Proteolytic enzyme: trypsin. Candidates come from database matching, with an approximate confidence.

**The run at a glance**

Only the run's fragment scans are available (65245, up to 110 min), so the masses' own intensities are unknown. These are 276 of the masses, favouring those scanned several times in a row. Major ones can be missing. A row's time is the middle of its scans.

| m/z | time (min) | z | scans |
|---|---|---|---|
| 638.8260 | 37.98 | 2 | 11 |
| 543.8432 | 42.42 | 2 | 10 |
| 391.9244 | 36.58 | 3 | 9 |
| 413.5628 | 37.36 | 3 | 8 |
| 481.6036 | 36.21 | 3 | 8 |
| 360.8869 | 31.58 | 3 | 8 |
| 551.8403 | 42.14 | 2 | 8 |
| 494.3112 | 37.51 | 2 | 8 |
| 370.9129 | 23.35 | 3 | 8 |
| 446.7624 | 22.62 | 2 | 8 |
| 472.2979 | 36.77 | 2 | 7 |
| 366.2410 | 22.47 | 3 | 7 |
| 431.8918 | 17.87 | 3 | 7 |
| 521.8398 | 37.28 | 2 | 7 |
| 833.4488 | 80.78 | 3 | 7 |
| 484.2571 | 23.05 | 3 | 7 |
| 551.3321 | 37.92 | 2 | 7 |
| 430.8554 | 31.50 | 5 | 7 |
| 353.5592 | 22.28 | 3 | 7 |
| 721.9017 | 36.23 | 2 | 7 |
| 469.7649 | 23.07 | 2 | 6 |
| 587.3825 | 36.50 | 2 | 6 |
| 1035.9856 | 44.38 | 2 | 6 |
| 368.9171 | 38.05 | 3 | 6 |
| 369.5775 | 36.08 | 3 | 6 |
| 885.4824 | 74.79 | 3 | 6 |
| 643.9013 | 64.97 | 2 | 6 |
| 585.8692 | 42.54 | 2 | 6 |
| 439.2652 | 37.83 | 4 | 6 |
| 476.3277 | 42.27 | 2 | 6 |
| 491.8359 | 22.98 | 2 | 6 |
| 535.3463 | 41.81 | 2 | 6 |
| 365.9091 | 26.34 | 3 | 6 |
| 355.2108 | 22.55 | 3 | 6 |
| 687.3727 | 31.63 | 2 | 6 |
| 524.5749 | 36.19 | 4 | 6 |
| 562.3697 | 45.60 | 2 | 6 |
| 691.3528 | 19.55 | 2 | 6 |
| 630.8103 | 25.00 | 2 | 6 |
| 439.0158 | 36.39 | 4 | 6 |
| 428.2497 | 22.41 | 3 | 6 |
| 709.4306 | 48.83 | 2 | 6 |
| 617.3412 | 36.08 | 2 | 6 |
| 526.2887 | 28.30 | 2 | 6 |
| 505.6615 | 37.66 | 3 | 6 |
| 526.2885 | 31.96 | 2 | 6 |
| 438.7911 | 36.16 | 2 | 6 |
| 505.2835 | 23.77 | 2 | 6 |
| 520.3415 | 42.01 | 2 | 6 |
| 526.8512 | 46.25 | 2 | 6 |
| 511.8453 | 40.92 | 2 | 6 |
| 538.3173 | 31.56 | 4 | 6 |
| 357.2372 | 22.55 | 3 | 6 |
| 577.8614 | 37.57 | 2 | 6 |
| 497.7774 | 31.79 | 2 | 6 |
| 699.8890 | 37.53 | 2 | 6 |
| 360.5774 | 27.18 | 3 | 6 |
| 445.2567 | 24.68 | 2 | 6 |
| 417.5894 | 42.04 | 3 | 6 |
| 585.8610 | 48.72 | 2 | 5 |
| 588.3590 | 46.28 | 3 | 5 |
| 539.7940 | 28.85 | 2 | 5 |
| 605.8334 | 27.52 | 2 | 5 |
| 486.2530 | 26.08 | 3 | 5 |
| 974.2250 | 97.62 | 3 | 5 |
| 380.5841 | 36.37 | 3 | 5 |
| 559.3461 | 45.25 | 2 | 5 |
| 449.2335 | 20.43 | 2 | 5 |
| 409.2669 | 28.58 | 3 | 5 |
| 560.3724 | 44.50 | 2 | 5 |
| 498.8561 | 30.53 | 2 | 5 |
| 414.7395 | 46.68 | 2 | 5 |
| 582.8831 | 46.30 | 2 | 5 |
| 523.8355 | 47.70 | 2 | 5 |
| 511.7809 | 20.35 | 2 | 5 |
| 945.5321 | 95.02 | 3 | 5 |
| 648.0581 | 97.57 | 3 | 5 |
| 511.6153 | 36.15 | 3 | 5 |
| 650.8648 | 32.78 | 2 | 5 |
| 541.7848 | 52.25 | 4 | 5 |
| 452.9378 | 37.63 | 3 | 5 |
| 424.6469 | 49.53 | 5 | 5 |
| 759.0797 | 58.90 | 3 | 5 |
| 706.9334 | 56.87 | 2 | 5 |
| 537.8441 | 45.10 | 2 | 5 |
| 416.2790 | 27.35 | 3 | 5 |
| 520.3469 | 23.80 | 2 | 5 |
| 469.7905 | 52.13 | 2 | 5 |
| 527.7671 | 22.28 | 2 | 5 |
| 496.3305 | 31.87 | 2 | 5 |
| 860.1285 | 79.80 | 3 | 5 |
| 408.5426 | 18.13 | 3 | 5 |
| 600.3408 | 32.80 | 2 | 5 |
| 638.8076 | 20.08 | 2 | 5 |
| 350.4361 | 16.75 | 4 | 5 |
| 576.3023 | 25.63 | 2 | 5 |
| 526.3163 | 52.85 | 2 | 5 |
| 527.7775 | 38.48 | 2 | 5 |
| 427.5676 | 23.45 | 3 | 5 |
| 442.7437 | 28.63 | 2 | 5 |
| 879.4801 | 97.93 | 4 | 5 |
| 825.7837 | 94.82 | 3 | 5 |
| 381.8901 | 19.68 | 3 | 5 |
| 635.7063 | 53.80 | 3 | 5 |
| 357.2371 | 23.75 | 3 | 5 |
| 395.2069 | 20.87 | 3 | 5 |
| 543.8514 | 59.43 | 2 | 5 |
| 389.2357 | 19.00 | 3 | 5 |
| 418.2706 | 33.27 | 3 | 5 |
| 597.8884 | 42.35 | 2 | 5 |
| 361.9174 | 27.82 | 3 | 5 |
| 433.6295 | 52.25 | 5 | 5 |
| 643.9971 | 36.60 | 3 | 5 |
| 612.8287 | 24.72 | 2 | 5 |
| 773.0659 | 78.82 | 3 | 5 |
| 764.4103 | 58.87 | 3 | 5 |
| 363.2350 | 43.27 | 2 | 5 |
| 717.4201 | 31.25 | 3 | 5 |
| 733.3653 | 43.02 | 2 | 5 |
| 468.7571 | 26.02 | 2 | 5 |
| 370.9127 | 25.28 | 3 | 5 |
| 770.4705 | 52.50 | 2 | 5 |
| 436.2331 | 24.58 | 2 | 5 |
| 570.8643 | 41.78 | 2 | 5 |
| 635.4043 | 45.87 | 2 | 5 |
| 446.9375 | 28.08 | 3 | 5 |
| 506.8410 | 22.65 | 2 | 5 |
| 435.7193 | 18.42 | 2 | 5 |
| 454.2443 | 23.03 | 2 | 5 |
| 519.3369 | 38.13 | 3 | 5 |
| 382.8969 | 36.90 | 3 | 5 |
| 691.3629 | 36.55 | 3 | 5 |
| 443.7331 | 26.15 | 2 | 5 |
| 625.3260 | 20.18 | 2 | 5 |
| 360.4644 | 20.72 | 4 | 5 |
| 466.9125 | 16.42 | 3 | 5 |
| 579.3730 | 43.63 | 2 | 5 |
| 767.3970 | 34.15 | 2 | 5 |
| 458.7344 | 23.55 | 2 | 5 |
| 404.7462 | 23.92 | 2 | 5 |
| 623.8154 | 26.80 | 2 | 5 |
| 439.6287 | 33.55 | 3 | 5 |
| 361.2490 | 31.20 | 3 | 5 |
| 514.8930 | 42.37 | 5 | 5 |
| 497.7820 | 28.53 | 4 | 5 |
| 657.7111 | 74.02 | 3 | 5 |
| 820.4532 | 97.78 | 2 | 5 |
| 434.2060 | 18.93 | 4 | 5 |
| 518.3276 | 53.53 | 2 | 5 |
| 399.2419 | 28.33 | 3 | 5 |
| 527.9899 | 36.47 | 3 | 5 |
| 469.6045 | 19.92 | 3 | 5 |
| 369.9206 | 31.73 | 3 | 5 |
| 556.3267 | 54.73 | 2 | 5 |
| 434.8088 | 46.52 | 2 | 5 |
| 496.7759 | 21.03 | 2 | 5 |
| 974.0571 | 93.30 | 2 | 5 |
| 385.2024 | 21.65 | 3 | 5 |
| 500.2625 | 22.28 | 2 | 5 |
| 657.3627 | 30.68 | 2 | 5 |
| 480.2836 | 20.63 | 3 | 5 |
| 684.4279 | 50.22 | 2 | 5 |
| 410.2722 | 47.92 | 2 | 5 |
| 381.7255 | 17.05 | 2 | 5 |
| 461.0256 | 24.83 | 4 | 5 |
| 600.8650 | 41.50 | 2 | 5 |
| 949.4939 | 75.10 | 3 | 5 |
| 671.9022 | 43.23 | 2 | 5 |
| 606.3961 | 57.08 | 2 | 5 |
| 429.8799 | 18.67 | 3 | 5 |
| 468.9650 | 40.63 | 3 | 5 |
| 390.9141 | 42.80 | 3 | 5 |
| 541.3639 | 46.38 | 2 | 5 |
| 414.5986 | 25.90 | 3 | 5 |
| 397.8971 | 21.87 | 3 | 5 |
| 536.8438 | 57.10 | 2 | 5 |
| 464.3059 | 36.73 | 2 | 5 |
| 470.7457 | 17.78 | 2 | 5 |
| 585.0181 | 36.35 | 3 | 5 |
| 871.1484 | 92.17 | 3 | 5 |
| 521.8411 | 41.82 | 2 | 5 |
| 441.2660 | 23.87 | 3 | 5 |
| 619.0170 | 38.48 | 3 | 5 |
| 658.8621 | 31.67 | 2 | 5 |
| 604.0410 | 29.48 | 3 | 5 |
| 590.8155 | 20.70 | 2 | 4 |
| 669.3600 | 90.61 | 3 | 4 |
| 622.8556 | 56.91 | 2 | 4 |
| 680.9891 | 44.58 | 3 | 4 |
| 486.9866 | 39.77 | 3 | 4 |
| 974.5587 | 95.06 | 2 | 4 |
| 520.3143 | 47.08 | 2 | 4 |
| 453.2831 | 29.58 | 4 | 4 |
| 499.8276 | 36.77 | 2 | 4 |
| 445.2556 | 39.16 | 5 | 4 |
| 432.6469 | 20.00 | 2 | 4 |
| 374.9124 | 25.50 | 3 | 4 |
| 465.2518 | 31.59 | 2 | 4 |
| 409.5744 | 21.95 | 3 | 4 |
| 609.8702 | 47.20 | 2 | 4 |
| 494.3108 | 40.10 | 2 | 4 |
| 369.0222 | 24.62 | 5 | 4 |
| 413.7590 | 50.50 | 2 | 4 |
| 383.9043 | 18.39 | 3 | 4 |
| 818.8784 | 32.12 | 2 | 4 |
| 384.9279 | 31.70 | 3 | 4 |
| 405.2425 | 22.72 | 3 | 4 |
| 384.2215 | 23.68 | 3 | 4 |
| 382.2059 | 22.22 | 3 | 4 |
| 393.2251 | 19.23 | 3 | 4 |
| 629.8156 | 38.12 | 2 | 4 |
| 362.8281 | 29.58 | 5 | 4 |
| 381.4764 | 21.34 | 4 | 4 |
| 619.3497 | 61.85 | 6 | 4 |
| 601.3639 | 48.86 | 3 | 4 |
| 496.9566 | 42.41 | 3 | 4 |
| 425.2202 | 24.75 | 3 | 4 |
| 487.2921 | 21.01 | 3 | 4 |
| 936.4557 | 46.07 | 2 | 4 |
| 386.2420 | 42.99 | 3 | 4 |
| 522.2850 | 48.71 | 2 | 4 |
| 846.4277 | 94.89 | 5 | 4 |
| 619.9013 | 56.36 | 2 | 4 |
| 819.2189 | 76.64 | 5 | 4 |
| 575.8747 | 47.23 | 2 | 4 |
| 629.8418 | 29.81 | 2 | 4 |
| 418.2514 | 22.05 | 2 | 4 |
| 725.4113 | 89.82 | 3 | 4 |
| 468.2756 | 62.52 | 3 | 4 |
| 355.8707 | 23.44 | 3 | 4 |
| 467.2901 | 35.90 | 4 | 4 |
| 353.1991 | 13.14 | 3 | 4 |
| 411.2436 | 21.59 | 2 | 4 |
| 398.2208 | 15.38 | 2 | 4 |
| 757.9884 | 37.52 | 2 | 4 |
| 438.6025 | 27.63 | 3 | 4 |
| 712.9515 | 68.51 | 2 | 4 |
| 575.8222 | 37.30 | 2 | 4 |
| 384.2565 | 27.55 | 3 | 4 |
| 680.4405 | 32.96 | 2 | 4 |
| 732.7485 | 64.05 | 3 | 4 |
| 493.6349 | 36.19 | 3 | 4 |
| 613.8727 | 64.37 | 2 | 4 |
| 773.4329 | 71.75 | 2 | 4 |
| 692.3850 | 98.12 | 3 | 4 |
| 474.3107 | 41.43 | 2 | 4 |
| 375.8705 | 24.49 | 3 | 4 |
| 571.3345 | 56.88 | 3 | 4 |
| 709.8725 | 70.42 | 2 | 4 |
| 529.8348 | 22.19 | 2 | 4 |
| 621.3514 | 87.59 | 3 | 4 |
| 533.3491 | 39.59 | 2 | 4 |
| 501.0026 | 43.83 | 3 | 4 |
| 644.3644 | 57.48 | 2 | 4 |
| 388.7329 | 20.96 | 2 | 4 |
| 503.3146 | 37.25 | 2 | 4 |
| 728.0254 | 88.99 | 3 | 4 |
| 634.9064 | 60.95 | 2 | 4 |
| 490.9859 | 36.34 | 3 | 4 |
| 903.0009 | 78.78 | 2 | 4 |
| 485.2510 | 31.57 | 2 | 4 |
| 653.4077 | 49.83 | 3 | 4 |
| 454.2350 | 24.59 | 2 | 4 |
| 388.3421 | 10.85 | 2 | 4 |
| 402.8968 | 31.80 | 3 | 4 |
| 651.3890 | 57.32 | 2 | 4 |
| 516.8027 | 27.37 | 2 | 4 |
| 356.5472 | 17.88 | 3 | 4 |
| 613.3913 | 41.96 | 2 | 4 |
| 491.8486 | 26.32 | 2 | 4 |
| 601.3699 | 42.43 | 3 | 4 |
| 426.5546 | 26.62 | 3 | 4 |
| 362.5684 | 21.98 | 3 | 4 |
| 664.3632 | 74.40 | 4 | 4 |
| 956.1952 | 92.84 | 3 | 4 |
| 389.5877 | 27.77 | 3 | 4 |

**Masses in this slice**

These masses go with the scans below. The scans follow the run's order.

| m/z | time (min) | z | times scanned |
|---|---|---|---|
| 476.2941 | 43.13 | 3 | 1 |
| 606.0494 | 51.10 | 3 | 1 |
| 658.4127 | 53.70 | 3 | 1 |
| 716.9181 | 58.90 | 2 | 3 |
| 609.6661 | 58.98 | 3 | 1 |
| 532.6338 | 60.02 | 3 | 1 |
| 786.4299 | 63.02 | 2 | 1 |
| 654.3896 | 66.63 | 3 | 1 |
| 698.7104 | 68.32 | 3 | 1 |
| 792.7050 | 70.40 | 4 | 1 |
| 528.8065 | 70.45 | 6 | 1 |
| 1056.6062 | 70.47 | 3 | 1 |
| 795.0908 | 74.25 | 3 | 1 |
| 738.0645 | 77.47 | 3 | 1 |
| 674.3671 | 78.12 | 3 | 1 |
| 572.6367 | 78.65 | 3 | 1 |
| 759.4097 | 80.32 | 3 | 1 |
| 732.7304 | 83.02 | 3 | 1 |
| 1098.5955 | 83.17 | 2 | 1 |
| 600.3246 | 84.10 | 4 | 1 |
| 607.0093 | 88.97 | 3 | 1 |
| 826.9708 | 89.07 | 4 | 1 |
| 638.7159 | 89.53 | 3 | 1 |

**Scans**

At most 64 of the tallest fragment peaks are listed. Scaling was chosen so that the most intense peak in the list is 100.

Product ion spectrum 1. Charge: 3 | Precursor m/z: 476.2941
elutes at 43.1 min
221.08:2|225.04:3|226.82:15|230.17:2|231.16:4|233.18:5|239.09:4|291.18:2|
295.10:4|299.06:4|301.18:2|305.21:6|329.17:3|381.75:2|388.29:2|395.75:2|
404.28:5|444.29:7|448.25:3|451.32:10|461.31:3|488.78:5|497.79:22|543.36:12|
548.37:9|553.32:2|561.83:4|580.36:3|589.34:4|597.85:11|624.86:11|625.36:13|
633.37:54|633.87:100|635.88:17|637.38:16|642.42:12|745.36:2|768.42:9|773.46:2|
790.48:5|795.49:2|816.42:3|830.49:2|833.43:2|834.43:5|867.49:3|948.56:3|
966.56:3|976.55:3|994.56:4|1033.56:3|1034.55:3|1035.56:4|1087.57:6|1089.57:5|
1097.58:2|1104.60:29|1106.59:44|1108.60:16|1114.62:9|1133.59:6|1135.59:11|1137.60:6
Ion assignments:
451.32  y1
580.36  y2
637.38  y3
768.42  y4
867.49  y5
966.56  y6
461.31  b1
231.16  b1^2+
790.48  b4
395.75  b4^2+
976.55  b6
488.78  b6^2+
948.56  y6-18
543.36  b2-17
642.42  b3-17
773.46  b4-17
830.49  b5-17
305.21  whole tag
Proposed peptide: (tmtpro)-RVVMGEK(tmtpro), probability 99%

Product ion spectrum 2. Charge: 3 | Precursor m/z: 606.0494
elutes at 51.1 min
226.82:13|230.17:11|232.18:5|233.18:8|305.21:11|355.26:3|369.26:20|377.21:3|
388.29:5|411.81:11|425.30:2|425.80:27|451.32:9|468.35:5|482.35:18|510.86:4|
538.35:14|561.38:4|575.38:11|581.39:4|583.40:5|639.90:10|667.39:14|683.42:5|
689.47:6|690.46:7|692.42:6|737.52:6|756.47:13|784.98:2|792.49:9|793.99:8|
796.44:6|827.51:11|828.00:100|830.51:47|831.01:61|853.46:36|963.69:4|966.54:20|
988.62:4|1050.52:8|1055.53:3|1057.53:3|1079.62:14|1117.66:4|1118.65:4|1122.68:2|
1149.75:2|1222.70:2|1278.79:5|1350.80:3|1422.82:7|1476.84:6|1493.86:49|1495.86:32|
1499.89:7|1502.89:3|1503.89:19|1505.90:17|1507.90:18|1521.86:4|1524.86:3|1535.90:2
Ion assignments:
451.32  y1
538.35  y2
667.39  y3
796.44  y4
853.46  y5
966.54  y6
1079.62  y7
737.52  b1
369.26  b1^2+
425.80  b2^2+
963.69  b3
482.35  b3^2+
510.86  b4^2+
1149.75  b5
575.38  b5^2+
1278.79  b6
639.90  b6^2+
683.42  b7^2+
305.21  whole tag
Proposed peptide: (tmtpro)-K(tmtpro)IIGEESK(tmtpro), probability 99%

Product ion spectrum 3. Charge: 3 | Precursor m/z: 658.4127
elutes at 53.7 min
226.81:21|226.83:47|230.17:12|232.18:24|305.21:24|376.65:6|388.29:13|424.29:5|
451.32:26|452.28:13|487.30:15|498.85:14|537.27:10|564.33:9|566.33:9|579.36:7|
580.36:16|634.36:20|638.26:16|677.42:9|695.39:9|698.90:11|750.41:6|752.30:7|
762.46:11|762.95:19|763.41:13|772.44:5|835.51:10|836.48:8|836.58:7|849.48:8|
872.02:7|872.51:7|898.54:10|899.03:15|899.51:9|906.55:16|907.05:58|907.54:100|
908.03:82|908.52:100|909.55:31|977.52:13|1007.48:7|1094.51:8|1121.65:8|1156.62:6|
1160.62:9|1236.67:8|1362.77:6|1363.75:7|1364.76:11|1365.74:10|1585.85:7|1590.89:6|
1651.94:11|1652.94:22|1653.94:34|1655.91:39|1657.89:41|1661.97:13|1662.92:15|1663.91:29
Ion assignments: nothing assigned
Proposed peptide: no peptide assigned

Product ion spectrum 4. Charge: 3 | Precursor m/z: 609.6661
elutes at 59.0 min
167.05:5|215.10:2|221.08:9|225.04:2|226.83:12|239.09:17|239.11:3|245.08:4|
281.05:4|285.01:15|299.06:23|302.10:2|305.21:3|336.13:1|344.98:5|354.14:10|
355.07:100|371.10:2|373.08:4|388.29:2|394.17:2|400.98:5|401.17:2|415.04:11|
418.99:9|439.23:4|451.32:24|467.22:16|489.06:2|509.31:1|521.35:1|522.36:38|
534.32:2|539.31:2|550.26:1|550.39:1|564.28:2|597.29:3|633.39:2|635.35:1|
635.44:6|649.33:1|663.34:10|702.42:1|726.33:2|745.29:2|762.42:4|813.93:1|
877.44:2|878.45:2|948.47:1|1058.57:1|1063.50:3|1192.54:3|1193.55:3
Ion assignments:
451.32  y1
522.36  y2
635.44  y3
239.11  b2
354.14  b3
467.22  b4
564.28  b5
663.34  b6
762.42  b7
877.44  b8
439.23  b8^2+
948.47  b9
1063.50  b10
1192.54  b11
336.13  b3-18
635.35  a6
302.10  internal DAD
401.17  internal VDAD
597.29  internal PVVDAD
305.21  whole tag
1193.55  b11 iso1
Proposed peptide: THDIPVVDADEIAK(tmtpro), probability 99%

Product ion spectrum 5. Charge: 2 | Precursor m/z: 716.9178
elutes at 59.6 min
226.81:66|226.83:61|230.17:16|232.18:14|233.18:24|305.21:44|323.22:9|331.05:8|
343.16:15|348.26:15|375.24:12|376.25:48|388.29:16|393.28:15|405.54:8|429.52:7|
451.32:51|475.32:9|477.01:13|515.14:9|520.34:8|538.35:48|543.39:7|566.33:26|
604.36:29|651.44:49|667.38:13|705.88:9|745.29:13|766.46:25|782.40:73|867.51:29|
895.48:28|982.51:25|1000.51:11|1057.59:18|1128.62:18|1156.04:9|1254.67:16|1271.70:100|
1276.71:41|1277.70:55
Ion assignments: nothing assigned
Proposed peptide: not identified

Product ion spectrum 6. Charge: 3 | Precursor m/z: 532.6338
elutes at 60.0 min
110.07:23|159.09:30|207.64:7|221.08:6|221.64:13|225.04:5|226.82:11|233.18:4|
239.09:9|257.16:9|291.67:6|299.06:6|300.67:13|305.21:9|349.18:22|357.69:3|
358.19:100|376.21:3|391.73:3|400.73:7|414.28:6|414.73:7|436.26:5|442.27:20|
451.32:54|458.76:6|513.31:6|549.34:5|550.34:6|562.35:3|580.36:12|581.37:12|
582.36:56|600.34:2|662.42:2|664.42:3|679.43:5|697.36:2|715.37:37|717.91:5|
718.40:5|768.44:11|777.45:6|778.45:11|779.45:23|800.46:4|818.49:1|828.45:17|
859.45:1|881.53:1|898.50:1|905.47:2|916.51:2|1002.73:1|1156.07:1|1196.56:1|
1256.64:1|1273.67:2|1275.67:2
Ion assignments:
451.32  y1
582.36  y2
768.44  y3
881.53  y4
442.27  b1
221.64  b1^2+
513.31  b2
257.16  b2^2+
600.34  b3
300.67  b3^2+
715.37  b4
358.19  b4^2+
828.45  b5
414.73  b5^2+
376.21  y3-17^2+
291.67  b3-18^2+
697.36  b4-18
349.18  b4-18^2+
414.28  a1
800.46  a5
110.07  Imm-H
159.09  Imm-W
305.21  whole tag
Proposed peptide: (tmtpro)-HASDLWMK(tmtpro), probability 99%

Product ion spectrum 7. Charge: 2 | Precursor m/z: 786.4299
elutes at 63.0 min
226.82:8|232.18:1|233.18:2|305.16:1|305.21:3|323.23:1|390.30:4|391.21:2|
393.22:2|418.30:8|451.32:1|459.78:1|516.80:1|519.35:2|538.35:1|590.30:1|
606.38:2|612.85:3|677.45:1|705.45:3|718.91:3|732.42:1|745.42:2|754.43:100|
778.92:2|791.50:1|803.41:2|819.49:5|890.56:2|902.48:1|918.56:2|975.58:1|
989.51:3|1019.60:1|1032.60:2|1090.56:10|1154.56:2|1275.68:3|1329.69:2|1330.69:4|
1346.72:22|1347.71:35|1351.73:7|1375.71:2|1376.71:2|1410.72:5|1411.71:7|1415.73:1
Ion assignments:
393.22  y3
1154.56  y11
418.30  b1
519.35  b2
606.38  b3
705.45  b4
819.49  b5
918.56  b6
975.58  b7
1032.60  b8
305.16  y2-17
590.30  y6-64
803.41  y8-64
902.48  y9-64
989.51  y10-64
1090.56  y11-64
390.30  a1
677.45  a4
791.50  a5
890.56  a6
754.43  p-64^2+
305.21  whole tag
Proposed peptide: (tmtpro)-ITSVNVGGM(ox)AFR, probability 90%

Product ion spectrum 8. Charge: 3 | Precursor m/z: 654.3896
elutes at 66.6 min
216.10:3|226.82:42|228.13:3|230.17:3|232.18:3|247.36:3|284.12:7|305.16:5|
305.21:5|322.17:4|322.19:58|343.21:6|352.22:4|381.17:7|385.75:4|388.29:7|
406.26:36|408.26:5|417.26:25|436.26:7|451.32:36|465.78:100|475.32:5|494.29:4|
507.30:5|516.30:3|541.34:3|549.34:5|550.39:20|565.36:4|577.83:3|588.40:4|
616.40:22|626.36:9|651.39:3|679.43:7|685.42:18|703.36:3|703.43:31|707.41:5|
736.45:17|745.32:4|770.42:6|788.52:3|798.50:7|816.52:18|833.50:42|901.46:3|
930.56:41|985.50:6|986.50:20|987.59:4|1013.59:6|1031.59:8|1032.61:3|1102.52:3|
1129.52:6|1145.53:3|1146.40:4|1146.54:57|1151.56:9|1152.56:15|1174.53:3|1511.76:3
Ion assignments:
451.32  y1
550.39  y2
679.43  y3
736.45  y4
833.50  y5
417.26  y5^2+
465.78  y6^2+
516.30  y7^2+
406.26  b1
616.40  b3
703.43  b4
816.52  b5
930.56  b6
507.30  y7-18^2+
685.42  b4-18
798.50  b5-18
1013.59  b7-18
475.32  a2
588.40  a3
788.52  a5
216.10  internal NT
228.13  internal LN
284.12  internal PGE
381.17  internal PPGE
305.21  whole tag
Proposed peptide: (tmtpro)-TPLSLNTPPGEVK(tmtpro), probability 99%

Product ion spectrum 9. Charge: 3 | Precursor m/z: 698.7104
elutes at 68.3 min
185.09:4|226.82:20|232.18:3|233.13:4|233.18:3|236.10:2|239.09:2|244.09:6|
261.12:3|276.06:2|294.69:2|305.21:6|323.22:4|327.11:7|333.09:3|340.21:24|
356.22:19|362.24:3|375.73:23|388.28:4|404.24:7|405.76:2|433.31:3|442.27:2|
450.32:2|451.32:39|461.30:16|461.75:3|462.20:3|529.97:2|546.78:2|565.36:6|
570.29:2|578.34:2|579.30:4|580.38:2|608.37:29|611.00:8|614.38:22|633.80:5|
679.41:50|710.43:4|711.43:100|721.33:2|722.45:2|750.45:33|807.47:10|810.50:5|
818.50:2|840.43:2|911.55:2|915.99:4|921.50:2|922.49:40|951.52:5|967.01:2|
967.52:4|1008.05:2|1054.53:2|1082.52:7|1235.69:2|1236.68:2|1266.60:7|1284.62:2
Ion assignments:
451.32  y1
614.38  y2
711.43  y3
356.22  y3^2+
810.50  y4
405.76  y4^2+
911.55  y5
362.24  b1
461.30  b2
608.37  b3
679.41  b4
750.45  b5
807.47  b6
922.49  b7
1082.52  b8
1284.62  b10
1266.60  b10-18
433.31  a2
580.38  a3
722.45  a5
1054.53  a8
233.13  internal PY-28
244.09  internal AGD
261.12  internal PY
276.06  internal DC(cam)
333.09  internal GDC(cam)
462.20  internal C(cam)TTV
305.21  whole tag
Proposed peptide: (tmtpro)-GVFAAGDC(cam)TTVPYK(tmtpro), probability 99%

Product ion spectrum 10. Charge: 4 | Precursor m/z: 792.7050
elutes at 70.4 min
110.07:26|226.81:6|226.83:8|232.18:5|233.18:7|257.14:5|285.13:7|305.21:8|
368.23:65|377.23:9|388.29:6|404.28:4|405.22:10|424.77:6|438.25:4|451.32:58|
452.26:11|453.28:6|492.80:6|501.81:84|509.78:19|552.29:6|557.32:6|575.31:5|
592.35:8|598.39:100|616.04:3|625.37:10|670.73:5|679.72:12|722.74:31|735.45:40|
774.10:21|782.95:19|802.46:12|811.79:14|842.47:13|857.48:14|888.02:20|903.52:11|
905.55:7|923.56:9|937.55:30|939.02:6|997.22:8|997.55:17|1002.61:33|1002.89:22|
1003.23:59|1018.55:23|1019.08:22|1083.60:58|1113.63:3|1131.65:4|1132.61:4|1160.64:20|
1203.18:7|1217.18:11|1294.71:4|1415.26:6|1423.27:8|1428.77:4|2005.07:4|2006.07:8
Ion assignments:
451.32  y1
598.39  y2
735.45  y3
368.23  y3^2+
424.77  y4^2+
905.55  y5
453.28  y5^2+
1002.61  y6
501.81  y6^2+
1131.65  y7
1294.71  y8
802.46  y11^2+
404.28  b1
903.52  b5
452.26  b5^2+
1018.55  b6
509.78  b6^2+
782.95  b8^2+
888.02  b10^2+
592.35  b10^3+
937.55  b11^2+
625.37  b11^3+
1019.08  b12^2+
679.72  b12^3+
1083.60  b13^2+
722.74  b13^3+
1160.64  b15^2+
774.10  b15^3+
1217.18  b16^2+
811.79  b16^3+
857.48  b17^3+
1113.63  y7-18
557.32  y7-18^2+
257.14  internal HF-28
285.13  internal HF
405.22  internal PGLH
552.29  internal PGLHF
110.07  Imm-H
305.21  whole tag
Proposed peptide: (tmtpro)-VLRDDDNK(tmtpro)PLVYEPGLHFK(tmtpro), probability 99%

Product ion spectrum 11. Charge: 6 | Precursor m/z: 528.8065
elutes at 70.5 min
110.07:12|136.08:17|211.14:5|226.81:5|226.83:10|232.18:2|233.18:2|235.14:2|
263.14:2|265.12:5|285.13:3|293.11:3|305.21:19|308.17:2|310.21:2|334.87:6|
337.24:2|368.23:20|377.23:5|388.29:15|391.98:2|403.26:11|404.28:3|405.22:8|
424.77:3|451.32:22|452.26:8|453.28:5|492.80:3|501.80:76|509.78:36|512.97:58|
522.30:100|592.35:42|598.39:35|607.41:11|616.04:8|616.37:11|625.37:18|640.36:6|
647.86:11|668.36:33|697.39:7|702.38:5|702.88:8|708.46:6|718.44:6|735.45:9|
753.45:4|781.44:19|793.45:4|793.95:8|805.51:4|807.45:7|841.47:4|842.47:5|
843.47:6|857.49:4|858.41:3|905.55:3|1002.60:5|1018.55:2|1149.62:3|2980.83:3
Same neutral mass as scan 10, at another charge and at about the same time. Shared peaks include scan 10's y2, y3, y3^2+, y4^2+, y5, y5^2+, y6 and y6^2+.
Ion assignments:
451.32  y1
598.39  y2
735.45  y3
368.23  y3^2+
424.77  y4^2+
905.55  y5
453.28  y5^2+
1002.60  y6
501.80  y6^2+
334.87  y6^3+
647.86  y8^2+
697.39  y9^2+
404.28  b1
337.24  b3^2+
452.26  b5^2+
1018.55  b6
509.78  b6^2+
522.30  b8^3+
592.35  b10^3+
625.37  b11^3+
793.45  y11-18^2+
793.95  y11-17^2+
211.14  internal PL
235.14  internal VY-28
263.14  internal VY
265.12  internal YE-28
285.13  internal HF
293.11  internal YE
308.17  internal GLH
310.21  internal PLV
405.22  internal PGLH
110.07  Imm-H
136.08  Imm-Y
305.21  whole tag
Proposed peptide: (tmtpro)-VLRDDDNK(tmtpro)PLVYEPGLHFK(tmtpro), probability 99%
Probably co-isolated: (tmtpro)-DTFIPTVGK(tmtpro), charge 3, m/z 529.32; its peaks: y3 607.41, b3 668.36, y4 708.46, b4 781.44, y5 805.51

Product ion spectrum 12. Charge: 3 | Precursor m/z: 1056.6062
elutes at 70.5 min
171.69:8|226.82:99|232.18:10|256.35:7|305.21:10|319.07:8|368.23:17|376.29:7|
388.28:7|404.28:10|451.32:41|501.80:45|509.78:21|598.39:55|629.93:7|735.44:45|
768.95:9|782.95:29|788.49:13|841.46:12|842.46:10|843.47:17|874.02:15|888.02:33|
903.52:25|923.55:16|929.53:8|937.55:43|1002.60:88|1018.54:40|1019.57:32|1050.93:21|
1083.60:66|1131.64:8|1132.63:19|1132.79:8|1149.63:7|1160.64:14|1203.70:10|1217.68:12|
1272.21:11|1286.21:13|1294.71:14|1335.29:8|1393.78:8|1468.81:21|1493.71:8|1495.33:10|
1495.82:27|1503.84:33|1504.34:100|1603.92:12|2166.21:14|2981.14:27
The same neutral mass as scan 11, at another charge and at about the same time. Shared peaks include that scan's b6, b6^2+, y1, y2, y3, y3^2+, y6 and y6^2+.
Ion assignments:
451.32  y1
598.39  y2
735.44  y3
368.23  y3^2+
1002.60  y6
501.80  y6^2+
1131.64  y7
1294.71  y8
1393.78  y9
1603.92  y11
404.28  b1
788.49  b4
903.52  b5
1018.54  b6
509.78  b6^2+
782.95  b8^2+
888.02  b10^2+
937.55  b11^2+
2166.21  b13
1083.60  b13^2+
1160.64  b15^2+
376.29  a1
1050.93  p-17^3+
305.21  whole tag
Proposed peptide: (tmtpro)-VLRDDDNK(tmtpro)PLVYEPGLHFK(tmtpro), probability 99%

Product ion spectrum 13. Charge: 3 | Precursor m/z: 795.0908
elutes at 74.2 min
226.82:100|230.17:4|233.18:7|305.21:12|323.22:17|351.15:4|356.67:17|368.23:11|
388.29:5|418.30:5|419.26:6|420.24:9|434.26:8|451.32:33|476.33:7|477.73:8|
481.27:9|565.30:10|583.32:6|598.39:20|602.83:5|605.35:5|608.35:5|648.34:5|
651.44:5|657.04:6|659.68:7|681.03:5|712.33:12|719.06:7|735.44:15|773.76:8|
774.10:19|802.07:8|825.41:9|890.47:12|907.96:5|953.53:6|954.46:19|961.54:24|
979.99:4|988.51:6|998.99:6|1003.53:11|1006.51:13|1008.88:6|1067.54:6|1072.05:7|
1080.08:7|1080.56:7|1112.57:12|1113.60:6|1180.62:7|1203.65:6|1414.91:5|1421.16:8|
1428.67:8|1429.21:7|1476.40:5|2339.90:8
Ion assignments:
451.32  y1
598.39  y2
735.44  y3
368.23  y3^2+
961.54  y5
481.27  y5^2+
1203.65  y7
434.26  b1
565.30  b2
712.33  b3
825.41  b4
954.46  b5
1067.54  b6
1180.62  b7
648.34  b3-64
890.47  b5-64
773.76  p-64^3+
305.21  whole tag
774.10  p-64^3+ iso1
Proposed peptide: (tmtpro)-EMM(ox)LELINQPEHFK(tmtpro), probability 95%

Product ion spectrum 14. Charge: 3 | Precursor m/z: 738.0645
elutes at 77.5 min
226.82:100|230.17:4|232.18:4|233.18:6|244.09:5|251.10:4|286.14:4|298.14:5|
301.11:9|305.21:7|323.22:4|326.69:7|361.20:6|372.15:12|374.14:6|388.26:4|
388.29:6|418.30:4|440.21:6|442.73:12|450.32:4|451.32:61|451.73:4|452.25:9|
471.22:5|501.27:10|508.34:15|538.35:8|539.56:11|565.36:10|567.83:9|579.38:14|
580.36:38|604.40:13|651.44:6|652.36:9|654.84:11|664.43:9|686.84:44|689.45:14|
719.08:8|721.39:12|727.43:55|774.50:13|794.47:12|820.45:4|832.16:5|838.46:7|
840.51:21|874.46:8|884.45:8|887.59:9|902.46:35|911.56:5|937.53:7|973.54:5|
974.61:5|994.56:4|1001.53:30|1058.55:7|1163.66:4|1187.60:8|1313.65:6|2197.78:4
Ion assignments:
451.32  y1
580.36  y2
727.43  y3
840.51  y4
452.25  b1
652.36  b3
902.46  b5
1001.53  b6
1058.55  b7
1187.60  b8
721.39  b4-18
838.46  b5-64
884.45  b5-18
937.53  b6-64
994.56  b7-64
874.46  a5
286.14  internal VGE
301.11  internal GEN
372.15  internal GENA
305.21  whole tag
Proposed peptide: (tmtpro)-M(ox)ISSYVGENALFEK(tmtpro), probability 99%

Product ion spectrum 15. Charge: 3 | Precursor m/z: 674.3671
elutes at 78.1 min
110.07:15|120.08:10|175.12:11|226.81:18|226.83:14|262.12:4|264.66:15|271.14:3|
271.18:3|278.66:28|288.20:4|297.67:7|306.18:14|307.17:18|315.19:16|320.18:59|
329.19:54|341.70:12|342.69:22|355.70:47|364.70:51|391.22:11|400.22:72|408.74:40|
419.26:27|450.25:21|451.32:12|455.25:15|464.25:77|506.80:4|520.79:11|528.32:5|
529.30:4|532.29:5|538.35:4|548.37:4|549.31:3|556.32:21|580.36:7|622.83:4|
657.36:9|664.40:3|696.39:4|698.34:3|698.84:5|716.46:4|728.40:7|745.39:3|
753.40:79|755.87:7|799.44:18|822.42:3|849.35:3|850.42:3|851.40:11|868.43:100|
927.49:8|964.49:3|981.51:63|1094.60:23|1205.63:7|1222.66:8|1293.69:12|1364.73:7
Ion assignments:
175.12  y1
288.20  y2
549.31  y4
696.39  y5
753.40  y6
868.43  y7
981.51  y8
1094.60  y9
1222.66  y10
1293.69  y11
1364.73  y12
419.26  b1
556.32  b2
278.66  b2^2+
657.36  b3
329.19  b3^2+
728.40  b4
364.70  b4^2+
799.44  b5
400.22  b5^2+
927.49  b6
464.25  b6^2+
520.79  b7^2+
271.18  y2-17
532.29  y4-17
851.40  y7-17
964.49  y8-17
1205.63  y10-17
320.18  b3-18^2+
355.70  b4-18^2+
391.22  b5-18^2+
455.25  b6-18^2+
528.32  a2
262.12  internal FN
271.14  internal AAQ
110.07  Imm-H
120.08  Imm-F
Proposed peptide: (tmtpro)-NHTAAQLIN(deam)GFNFLR, probability 99%

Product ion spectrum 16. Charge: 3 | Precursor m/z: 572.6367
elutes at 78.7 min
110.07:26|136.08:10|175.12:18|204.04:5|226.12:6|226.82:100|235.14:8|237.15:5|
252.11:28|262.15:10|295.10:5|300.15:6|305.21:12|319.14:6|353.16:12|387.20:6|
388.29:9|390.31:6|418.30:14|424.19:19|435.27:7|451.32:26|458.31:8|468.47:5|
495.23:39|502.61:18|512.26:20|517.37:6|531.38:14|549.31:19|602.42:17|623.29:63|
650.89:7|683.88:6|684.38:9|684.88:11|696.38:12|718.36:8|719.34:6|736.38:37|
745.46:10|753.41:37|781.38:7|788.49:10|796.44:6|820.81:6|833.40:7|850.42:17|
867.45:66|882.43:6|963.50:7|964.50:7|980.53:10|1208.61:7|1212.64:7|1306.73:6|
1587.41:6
Against scan 15, this peptide measures about 305.19 Da lighter. Recurring here: that scan's y1, y4, y5 and y6.
Ion assignments:
175.12  y1
435.27  y3
549.31  y4
696.38  y5
753.41  y6
867.45  y7
980.53  y8
252.11  b2
353.16  b3
424.19  b4
495.23  b5
623.29  b6
736.38  b7
963.50  b9
850.42  y7-17
718.36  b7-18
319.14  internal NGF
110.07  Imm-H
964.50  b9 iso1
Proposed peptide: NHTAAQLINGFNFLR, probability 99%

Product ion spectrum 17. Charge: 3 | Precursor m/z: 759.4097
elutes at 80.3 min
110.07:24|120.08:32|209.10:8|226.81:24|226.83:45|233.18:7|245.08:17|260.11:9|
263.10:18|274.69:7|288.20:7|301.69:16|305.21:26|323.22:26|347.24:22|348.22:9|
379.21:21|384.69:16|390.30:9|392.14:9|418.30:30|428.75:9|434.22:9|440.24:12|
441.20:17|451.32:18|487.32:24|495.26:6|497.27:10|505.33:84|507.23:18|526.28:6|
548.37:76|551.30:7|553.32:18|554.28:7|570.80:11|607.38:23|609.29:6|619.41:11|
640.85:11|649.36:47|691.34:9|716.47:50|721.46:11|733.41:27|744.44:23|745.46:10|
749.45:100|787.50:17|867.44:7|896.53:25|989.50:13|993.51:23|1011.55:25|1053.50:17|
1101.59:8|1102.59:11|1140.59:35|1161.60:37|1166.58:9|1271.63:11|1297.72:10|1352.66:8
Ion assignments:
451.32  y1
548.37  y2
274.69  y2^2+
619.41  y3
716.47  y4
787.50  y5
867.44  b5
1053.50  b7
1166.58  b8
1352.66  b9
301.69  y3-17^2+
989.50  b7-64
1102.59  b8-64
110.07  Imm-H
305.21  whole tag
Proposed peptide: (tmtpro)-CVNM(ox)VADLWHAPAPK(tmtpro), probability 99%

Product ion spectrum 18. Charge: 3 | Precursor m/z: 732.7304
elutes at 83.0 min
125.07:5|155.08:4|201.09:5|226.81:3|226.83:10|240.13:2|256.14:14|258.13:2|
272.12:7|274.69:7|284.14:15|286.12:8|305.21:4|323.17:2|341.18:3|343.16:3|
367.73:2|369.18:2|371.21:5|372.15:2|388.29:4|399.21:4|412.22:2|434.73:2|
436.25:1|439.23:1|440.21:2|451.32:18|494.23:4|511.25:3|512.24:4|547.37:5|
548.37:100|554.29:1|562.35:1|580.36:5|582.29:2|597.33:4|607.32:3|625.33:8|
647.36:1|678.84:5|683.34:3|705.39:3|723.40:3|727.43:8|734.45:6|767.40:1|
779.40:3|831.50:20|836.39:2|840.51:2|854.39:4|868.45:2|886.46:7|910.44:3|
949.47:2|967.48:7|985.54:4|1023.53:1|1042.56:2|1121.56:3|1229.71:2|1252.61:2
Against scan 14, the neutral mass is about 16.00 Da lighter. Shared peaks include scan 14's y1, y2, y3 and y4. Shifted by that mass: scan 14's b1 to 436.25, b5 to 886.46, b6 to 985.54, b7 to 1042.56.
Ion assignments:
451.32  y1
580.36  y2
727.43  y3
840.51  y4
436.25  b1
723.40  b4
886.46  b5
985.54  b6
1042.56  b7
562.35  y2-18
705.39  b4-18
868.45  b5-18
305.21  whole tag
Proposed peptide: (tmtpro)-MISSYVGENALFEK(tmtpro), probability 99%

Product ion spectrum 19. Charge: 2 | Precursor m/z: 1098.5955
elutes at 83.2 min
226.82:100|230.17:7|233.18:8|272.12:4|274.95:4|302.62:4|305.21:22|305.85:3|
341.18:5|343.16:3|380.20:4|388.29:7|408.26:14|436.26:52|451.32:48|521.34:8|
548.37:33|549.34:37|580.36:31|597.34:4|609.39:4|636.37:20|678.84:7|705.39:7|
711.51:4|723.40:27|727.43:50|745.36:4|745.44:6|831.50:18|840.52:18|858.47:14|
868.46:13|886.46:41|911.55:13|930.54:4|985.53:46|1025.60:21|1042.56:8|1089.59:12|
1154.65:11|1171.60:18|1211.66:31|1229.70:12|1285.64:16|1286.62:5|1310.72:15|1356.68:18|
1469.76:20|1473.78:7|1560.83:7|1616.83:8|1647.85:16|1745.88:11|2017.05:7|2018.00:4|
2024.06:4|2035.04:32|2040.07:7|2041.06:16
The same neutral mass as scan 18, at another charge and at about the same time. Shared peaks include scan 18's b4, b5, b6, b7, y1, y2, y3 and y4.
Ion assignments:
451.32  y1
580.36  y2
727.43  y3
840.52  y4
911.55  y5
1025.60  y6
1154.65  y7
1211.66  y8
1310.72  y9
1473.78  y10
1560.83  y11
1647.85  y12
436.26  b1
549.34  b2
636.37  b3
723.40  b4
886.46  b5
985.53  b6
1042.56  b7
1171.60  b8
1285.64  b9
1356.68  b10
1469.76  b11
1616.83  b12
1745.88  b13
705.39  b4-18
868.46  b5-18
408.26  a1
521.34  a2
858.47  a5
1089.59  p-18^2+
305.21  whole tag
Proposed peptide: (tmtpro)-MISSYVGENALFEK(tmtpro), probability 99%

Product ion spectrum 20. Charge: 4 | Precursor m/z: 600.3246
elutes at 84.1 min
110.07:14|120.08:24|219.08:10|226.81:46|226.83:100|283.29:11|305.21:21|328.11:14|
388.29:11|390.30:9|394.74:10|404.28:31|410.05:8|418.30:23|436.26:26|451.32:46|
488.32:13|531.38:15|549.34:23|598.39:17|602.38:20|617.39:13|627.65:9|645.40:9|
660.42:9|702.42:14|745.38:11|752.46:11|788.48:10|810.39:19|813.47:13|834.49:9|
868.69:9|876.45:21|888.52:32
Ion assignments:
451.32  y1
598.39  y2
752.46  y4
418.30  b1
531.38  b2
660.42  b3
788.48  b4
390.30  a1
120.08  Imm-F
305.21  whole tag
Proposed peptide: (tmtpro)-ILEQC(cam)LNNMPEGPFK(tmtpro), probability 99%

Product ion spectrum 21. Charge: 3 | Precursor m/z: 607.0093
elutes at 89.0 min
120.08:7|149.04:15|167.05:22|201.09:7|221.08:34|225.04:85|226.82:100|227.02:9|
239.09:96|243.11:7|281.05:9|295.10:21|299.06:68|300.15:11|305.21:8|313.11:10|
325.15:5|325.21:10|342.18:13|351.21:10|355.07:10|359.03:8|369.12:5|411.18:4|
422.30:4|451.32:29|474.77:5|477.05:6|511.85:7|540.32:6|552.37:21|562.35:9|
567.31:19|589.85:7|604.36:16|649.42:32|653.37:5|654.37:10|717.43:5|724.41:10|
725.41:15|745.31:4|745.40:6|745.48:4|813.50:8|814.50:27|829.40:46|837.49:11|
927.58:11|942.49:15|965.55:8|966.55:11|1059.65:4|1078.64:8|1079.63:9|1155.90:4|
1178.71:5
Ion assignments:
451.32  y1
552.37  y2
649.42  y3
325.21  y3^2+
567.31  b2
829.40  b4
942.49  b5
120.08  Imm-F
305.21  whole tag
Proposed peptide: (tmtpro)-FDFDLLDPTK(tmtpro), probability 99%

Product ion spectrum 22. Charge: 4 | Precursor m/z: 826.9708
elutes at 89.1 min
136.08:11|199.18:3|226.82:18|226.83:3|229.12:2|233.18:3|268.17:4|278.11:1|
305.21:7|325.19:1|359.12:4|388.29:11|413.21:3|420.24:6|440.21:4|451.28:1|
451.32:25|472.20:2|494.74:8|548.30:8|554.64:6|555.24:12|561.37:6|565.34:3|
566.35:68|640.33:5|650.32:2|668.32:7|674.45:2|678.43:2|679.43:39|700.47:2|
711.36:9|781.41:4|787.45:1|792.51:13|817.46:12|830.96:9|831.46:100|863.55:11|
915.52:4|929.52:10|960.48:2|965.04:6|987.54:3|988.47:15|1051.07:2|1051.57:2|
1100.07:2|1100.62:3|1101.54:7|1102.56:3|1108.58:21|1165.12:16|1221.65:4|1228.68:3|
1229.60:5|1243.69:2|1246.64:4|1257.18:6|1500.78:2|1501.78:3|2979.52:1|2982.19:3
Ion assignments:
451.32  y1
566.35  y2
679.43  y3
792.51  y4
863.55  y5
420.24  b1
548.30  b3
711.36  b4
988.47  b6
1101.54  b7
1229.60  b8
831.46  b9^2+
929.52  b11^2+
965.04  b12^2+
1051.07  b14^2+
1108.58  b15^2+
1165.12  b16^2+
1221.65  b17^2+
1257.18  b18^2+
1100.07  b15-17^2+
960.48  a6
229.12  internal DL
268.17  internal PVA
278.11  internal YN
325.19  internal PVAG
359.12  internal AGDD
440.21  internal PVAGD
555.24  internal PVAGDD
561.37  internal QK(tmtpro)
674.45  internal LQK(tmtpro)
700.47  internal K(tmtpro)PVA
136.08  Imm-Y
305.21  whole tag
1051.57  b14^2+ iso1
Proposed peptide: (tmtpro)-DGAYNYLQK(tmtpro)PVAGDDLLALIDK(tmtpro), probability 99%

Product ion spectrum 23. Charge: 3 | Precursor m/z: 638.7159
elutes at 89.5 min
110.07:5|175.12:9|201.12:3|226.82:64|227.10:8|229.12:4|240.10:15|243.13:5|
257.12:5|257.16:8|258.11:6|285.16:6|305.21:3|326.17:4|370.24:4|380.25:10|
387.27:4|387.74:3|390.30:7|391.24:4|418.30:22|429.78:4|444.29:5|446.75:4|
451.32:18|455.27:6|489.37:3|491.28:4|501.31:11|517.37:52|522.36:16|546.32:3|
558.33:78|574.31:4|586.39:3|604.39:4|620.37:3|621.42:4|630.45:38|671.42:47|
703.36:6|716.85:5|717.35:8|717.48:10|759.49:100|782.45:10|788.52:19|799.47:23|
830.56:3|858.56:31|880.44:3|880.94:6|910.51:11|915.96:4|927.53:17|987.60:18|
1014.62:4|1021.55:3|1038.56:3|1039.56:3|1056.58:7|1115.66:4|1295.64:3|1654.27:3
Ion assignments:
175.12  y1
387.27  y3
444.29  y4
501.31  y5
558.33  y6
671.42  y7
799.47  y8
927.53  y9
1056.58  y10
418.30  b1
517.37  b2
630.45  b3
759.49  b4
858.56  b5
987.60  b6
1115.66  b7
257.16  y2-17
370.24  y3-17
782.45  y8-17
910.51  y9-17
1039.56  y10-17
390.30  a1
489.37  a2
830.56  a5
201.12  internal EV-28
229.12  internal EV
243.13  internal LE
257.12  internal QQ
258.11  internal Q(deam)Q
285.16  internal LGGG
305.21  whole tag
Proposed peptide: (tmtpro)-LVLEVQ(deam)QQLGGGIVR, probability 99%

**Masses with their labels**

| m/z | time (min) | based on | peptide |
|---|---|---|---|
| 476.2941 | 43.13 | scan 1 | (tmtpro)-RVVMGEK(tmtpro) |
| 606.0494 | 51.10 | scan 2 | (tmtpro)-K(tmtpro)IIGEESK(tmtpro) |
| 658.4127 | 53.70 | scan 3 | unknown |
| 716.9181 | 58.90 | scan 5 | unknown |
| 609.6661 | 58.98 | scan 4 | THDIPVVDADEIAK(tmtpro) |
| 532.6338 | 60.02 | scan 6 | (tmtpro)-HASDLWMK(tmtpro) |
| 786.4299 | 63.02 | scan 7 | (tmtpro)-ITSVNVGGM(ox)AFR |
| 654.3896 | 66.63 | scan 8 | (tmtpro)-TPLSLNTPPGEVK(tmtpro) |
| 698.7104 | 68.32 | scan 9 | (tmtpro)-GVFAAGDC(cam)TTVPYK(tmtpro) |
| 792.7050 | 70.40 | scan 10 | (tmtpro)-VLRDDDNK(tmtpro)PLVYEPGLHFK(tmtpro) |
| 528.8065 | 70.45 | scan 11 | (tmtpro)-VLRDDDNK(tmtpro)PLVYEPGLHFK(tmtpro) |
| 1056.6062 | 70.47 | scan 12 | (tmtpro)-VLRDDDNK(tmtpro)PLVYEPGLHFK(tmtpro) |
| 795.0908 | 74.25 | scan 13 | (tmtpro)-EMM(ox)LELINQPEHFK(tmtpro) |
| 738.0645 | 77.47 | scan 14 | (tmtpro)-M(ox)ISSYVGENALFEK(tmtpro) |
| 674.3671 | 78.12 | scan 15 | (tmtpro)-NHTAAQLIN(deam)GFNFLR |
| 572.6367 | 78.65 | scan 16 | NHTAAQLINGFNFLR |
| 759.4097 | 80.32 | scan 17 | (tmtpro)-CVNM(ox)VADLWHAPAPK(tmtpro) |
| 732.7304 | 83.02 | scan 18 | (tmtpro)-MISSYVGENALFEK(tmtpro) |
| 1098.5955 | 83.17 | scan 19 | (tmtpro)-MISSYVGENALFEK(tmtpro) |
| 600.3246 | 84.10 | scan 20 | (tmtpro)-ILEQC(cam)LNNMPEGPFK(tmtpro) |
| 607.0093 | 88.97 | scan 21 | (tmtpro)-FDFDLLDPTK(tmtpro) |
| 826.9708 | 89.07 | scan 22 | (tmtpro)-DGAYNYLQK(tmtpro)PVAGDDLLALIDK(tmtpro) |
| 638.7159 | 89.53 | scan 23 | (tmtpro)-LVLEVQ(deam)QQLGGGIVR |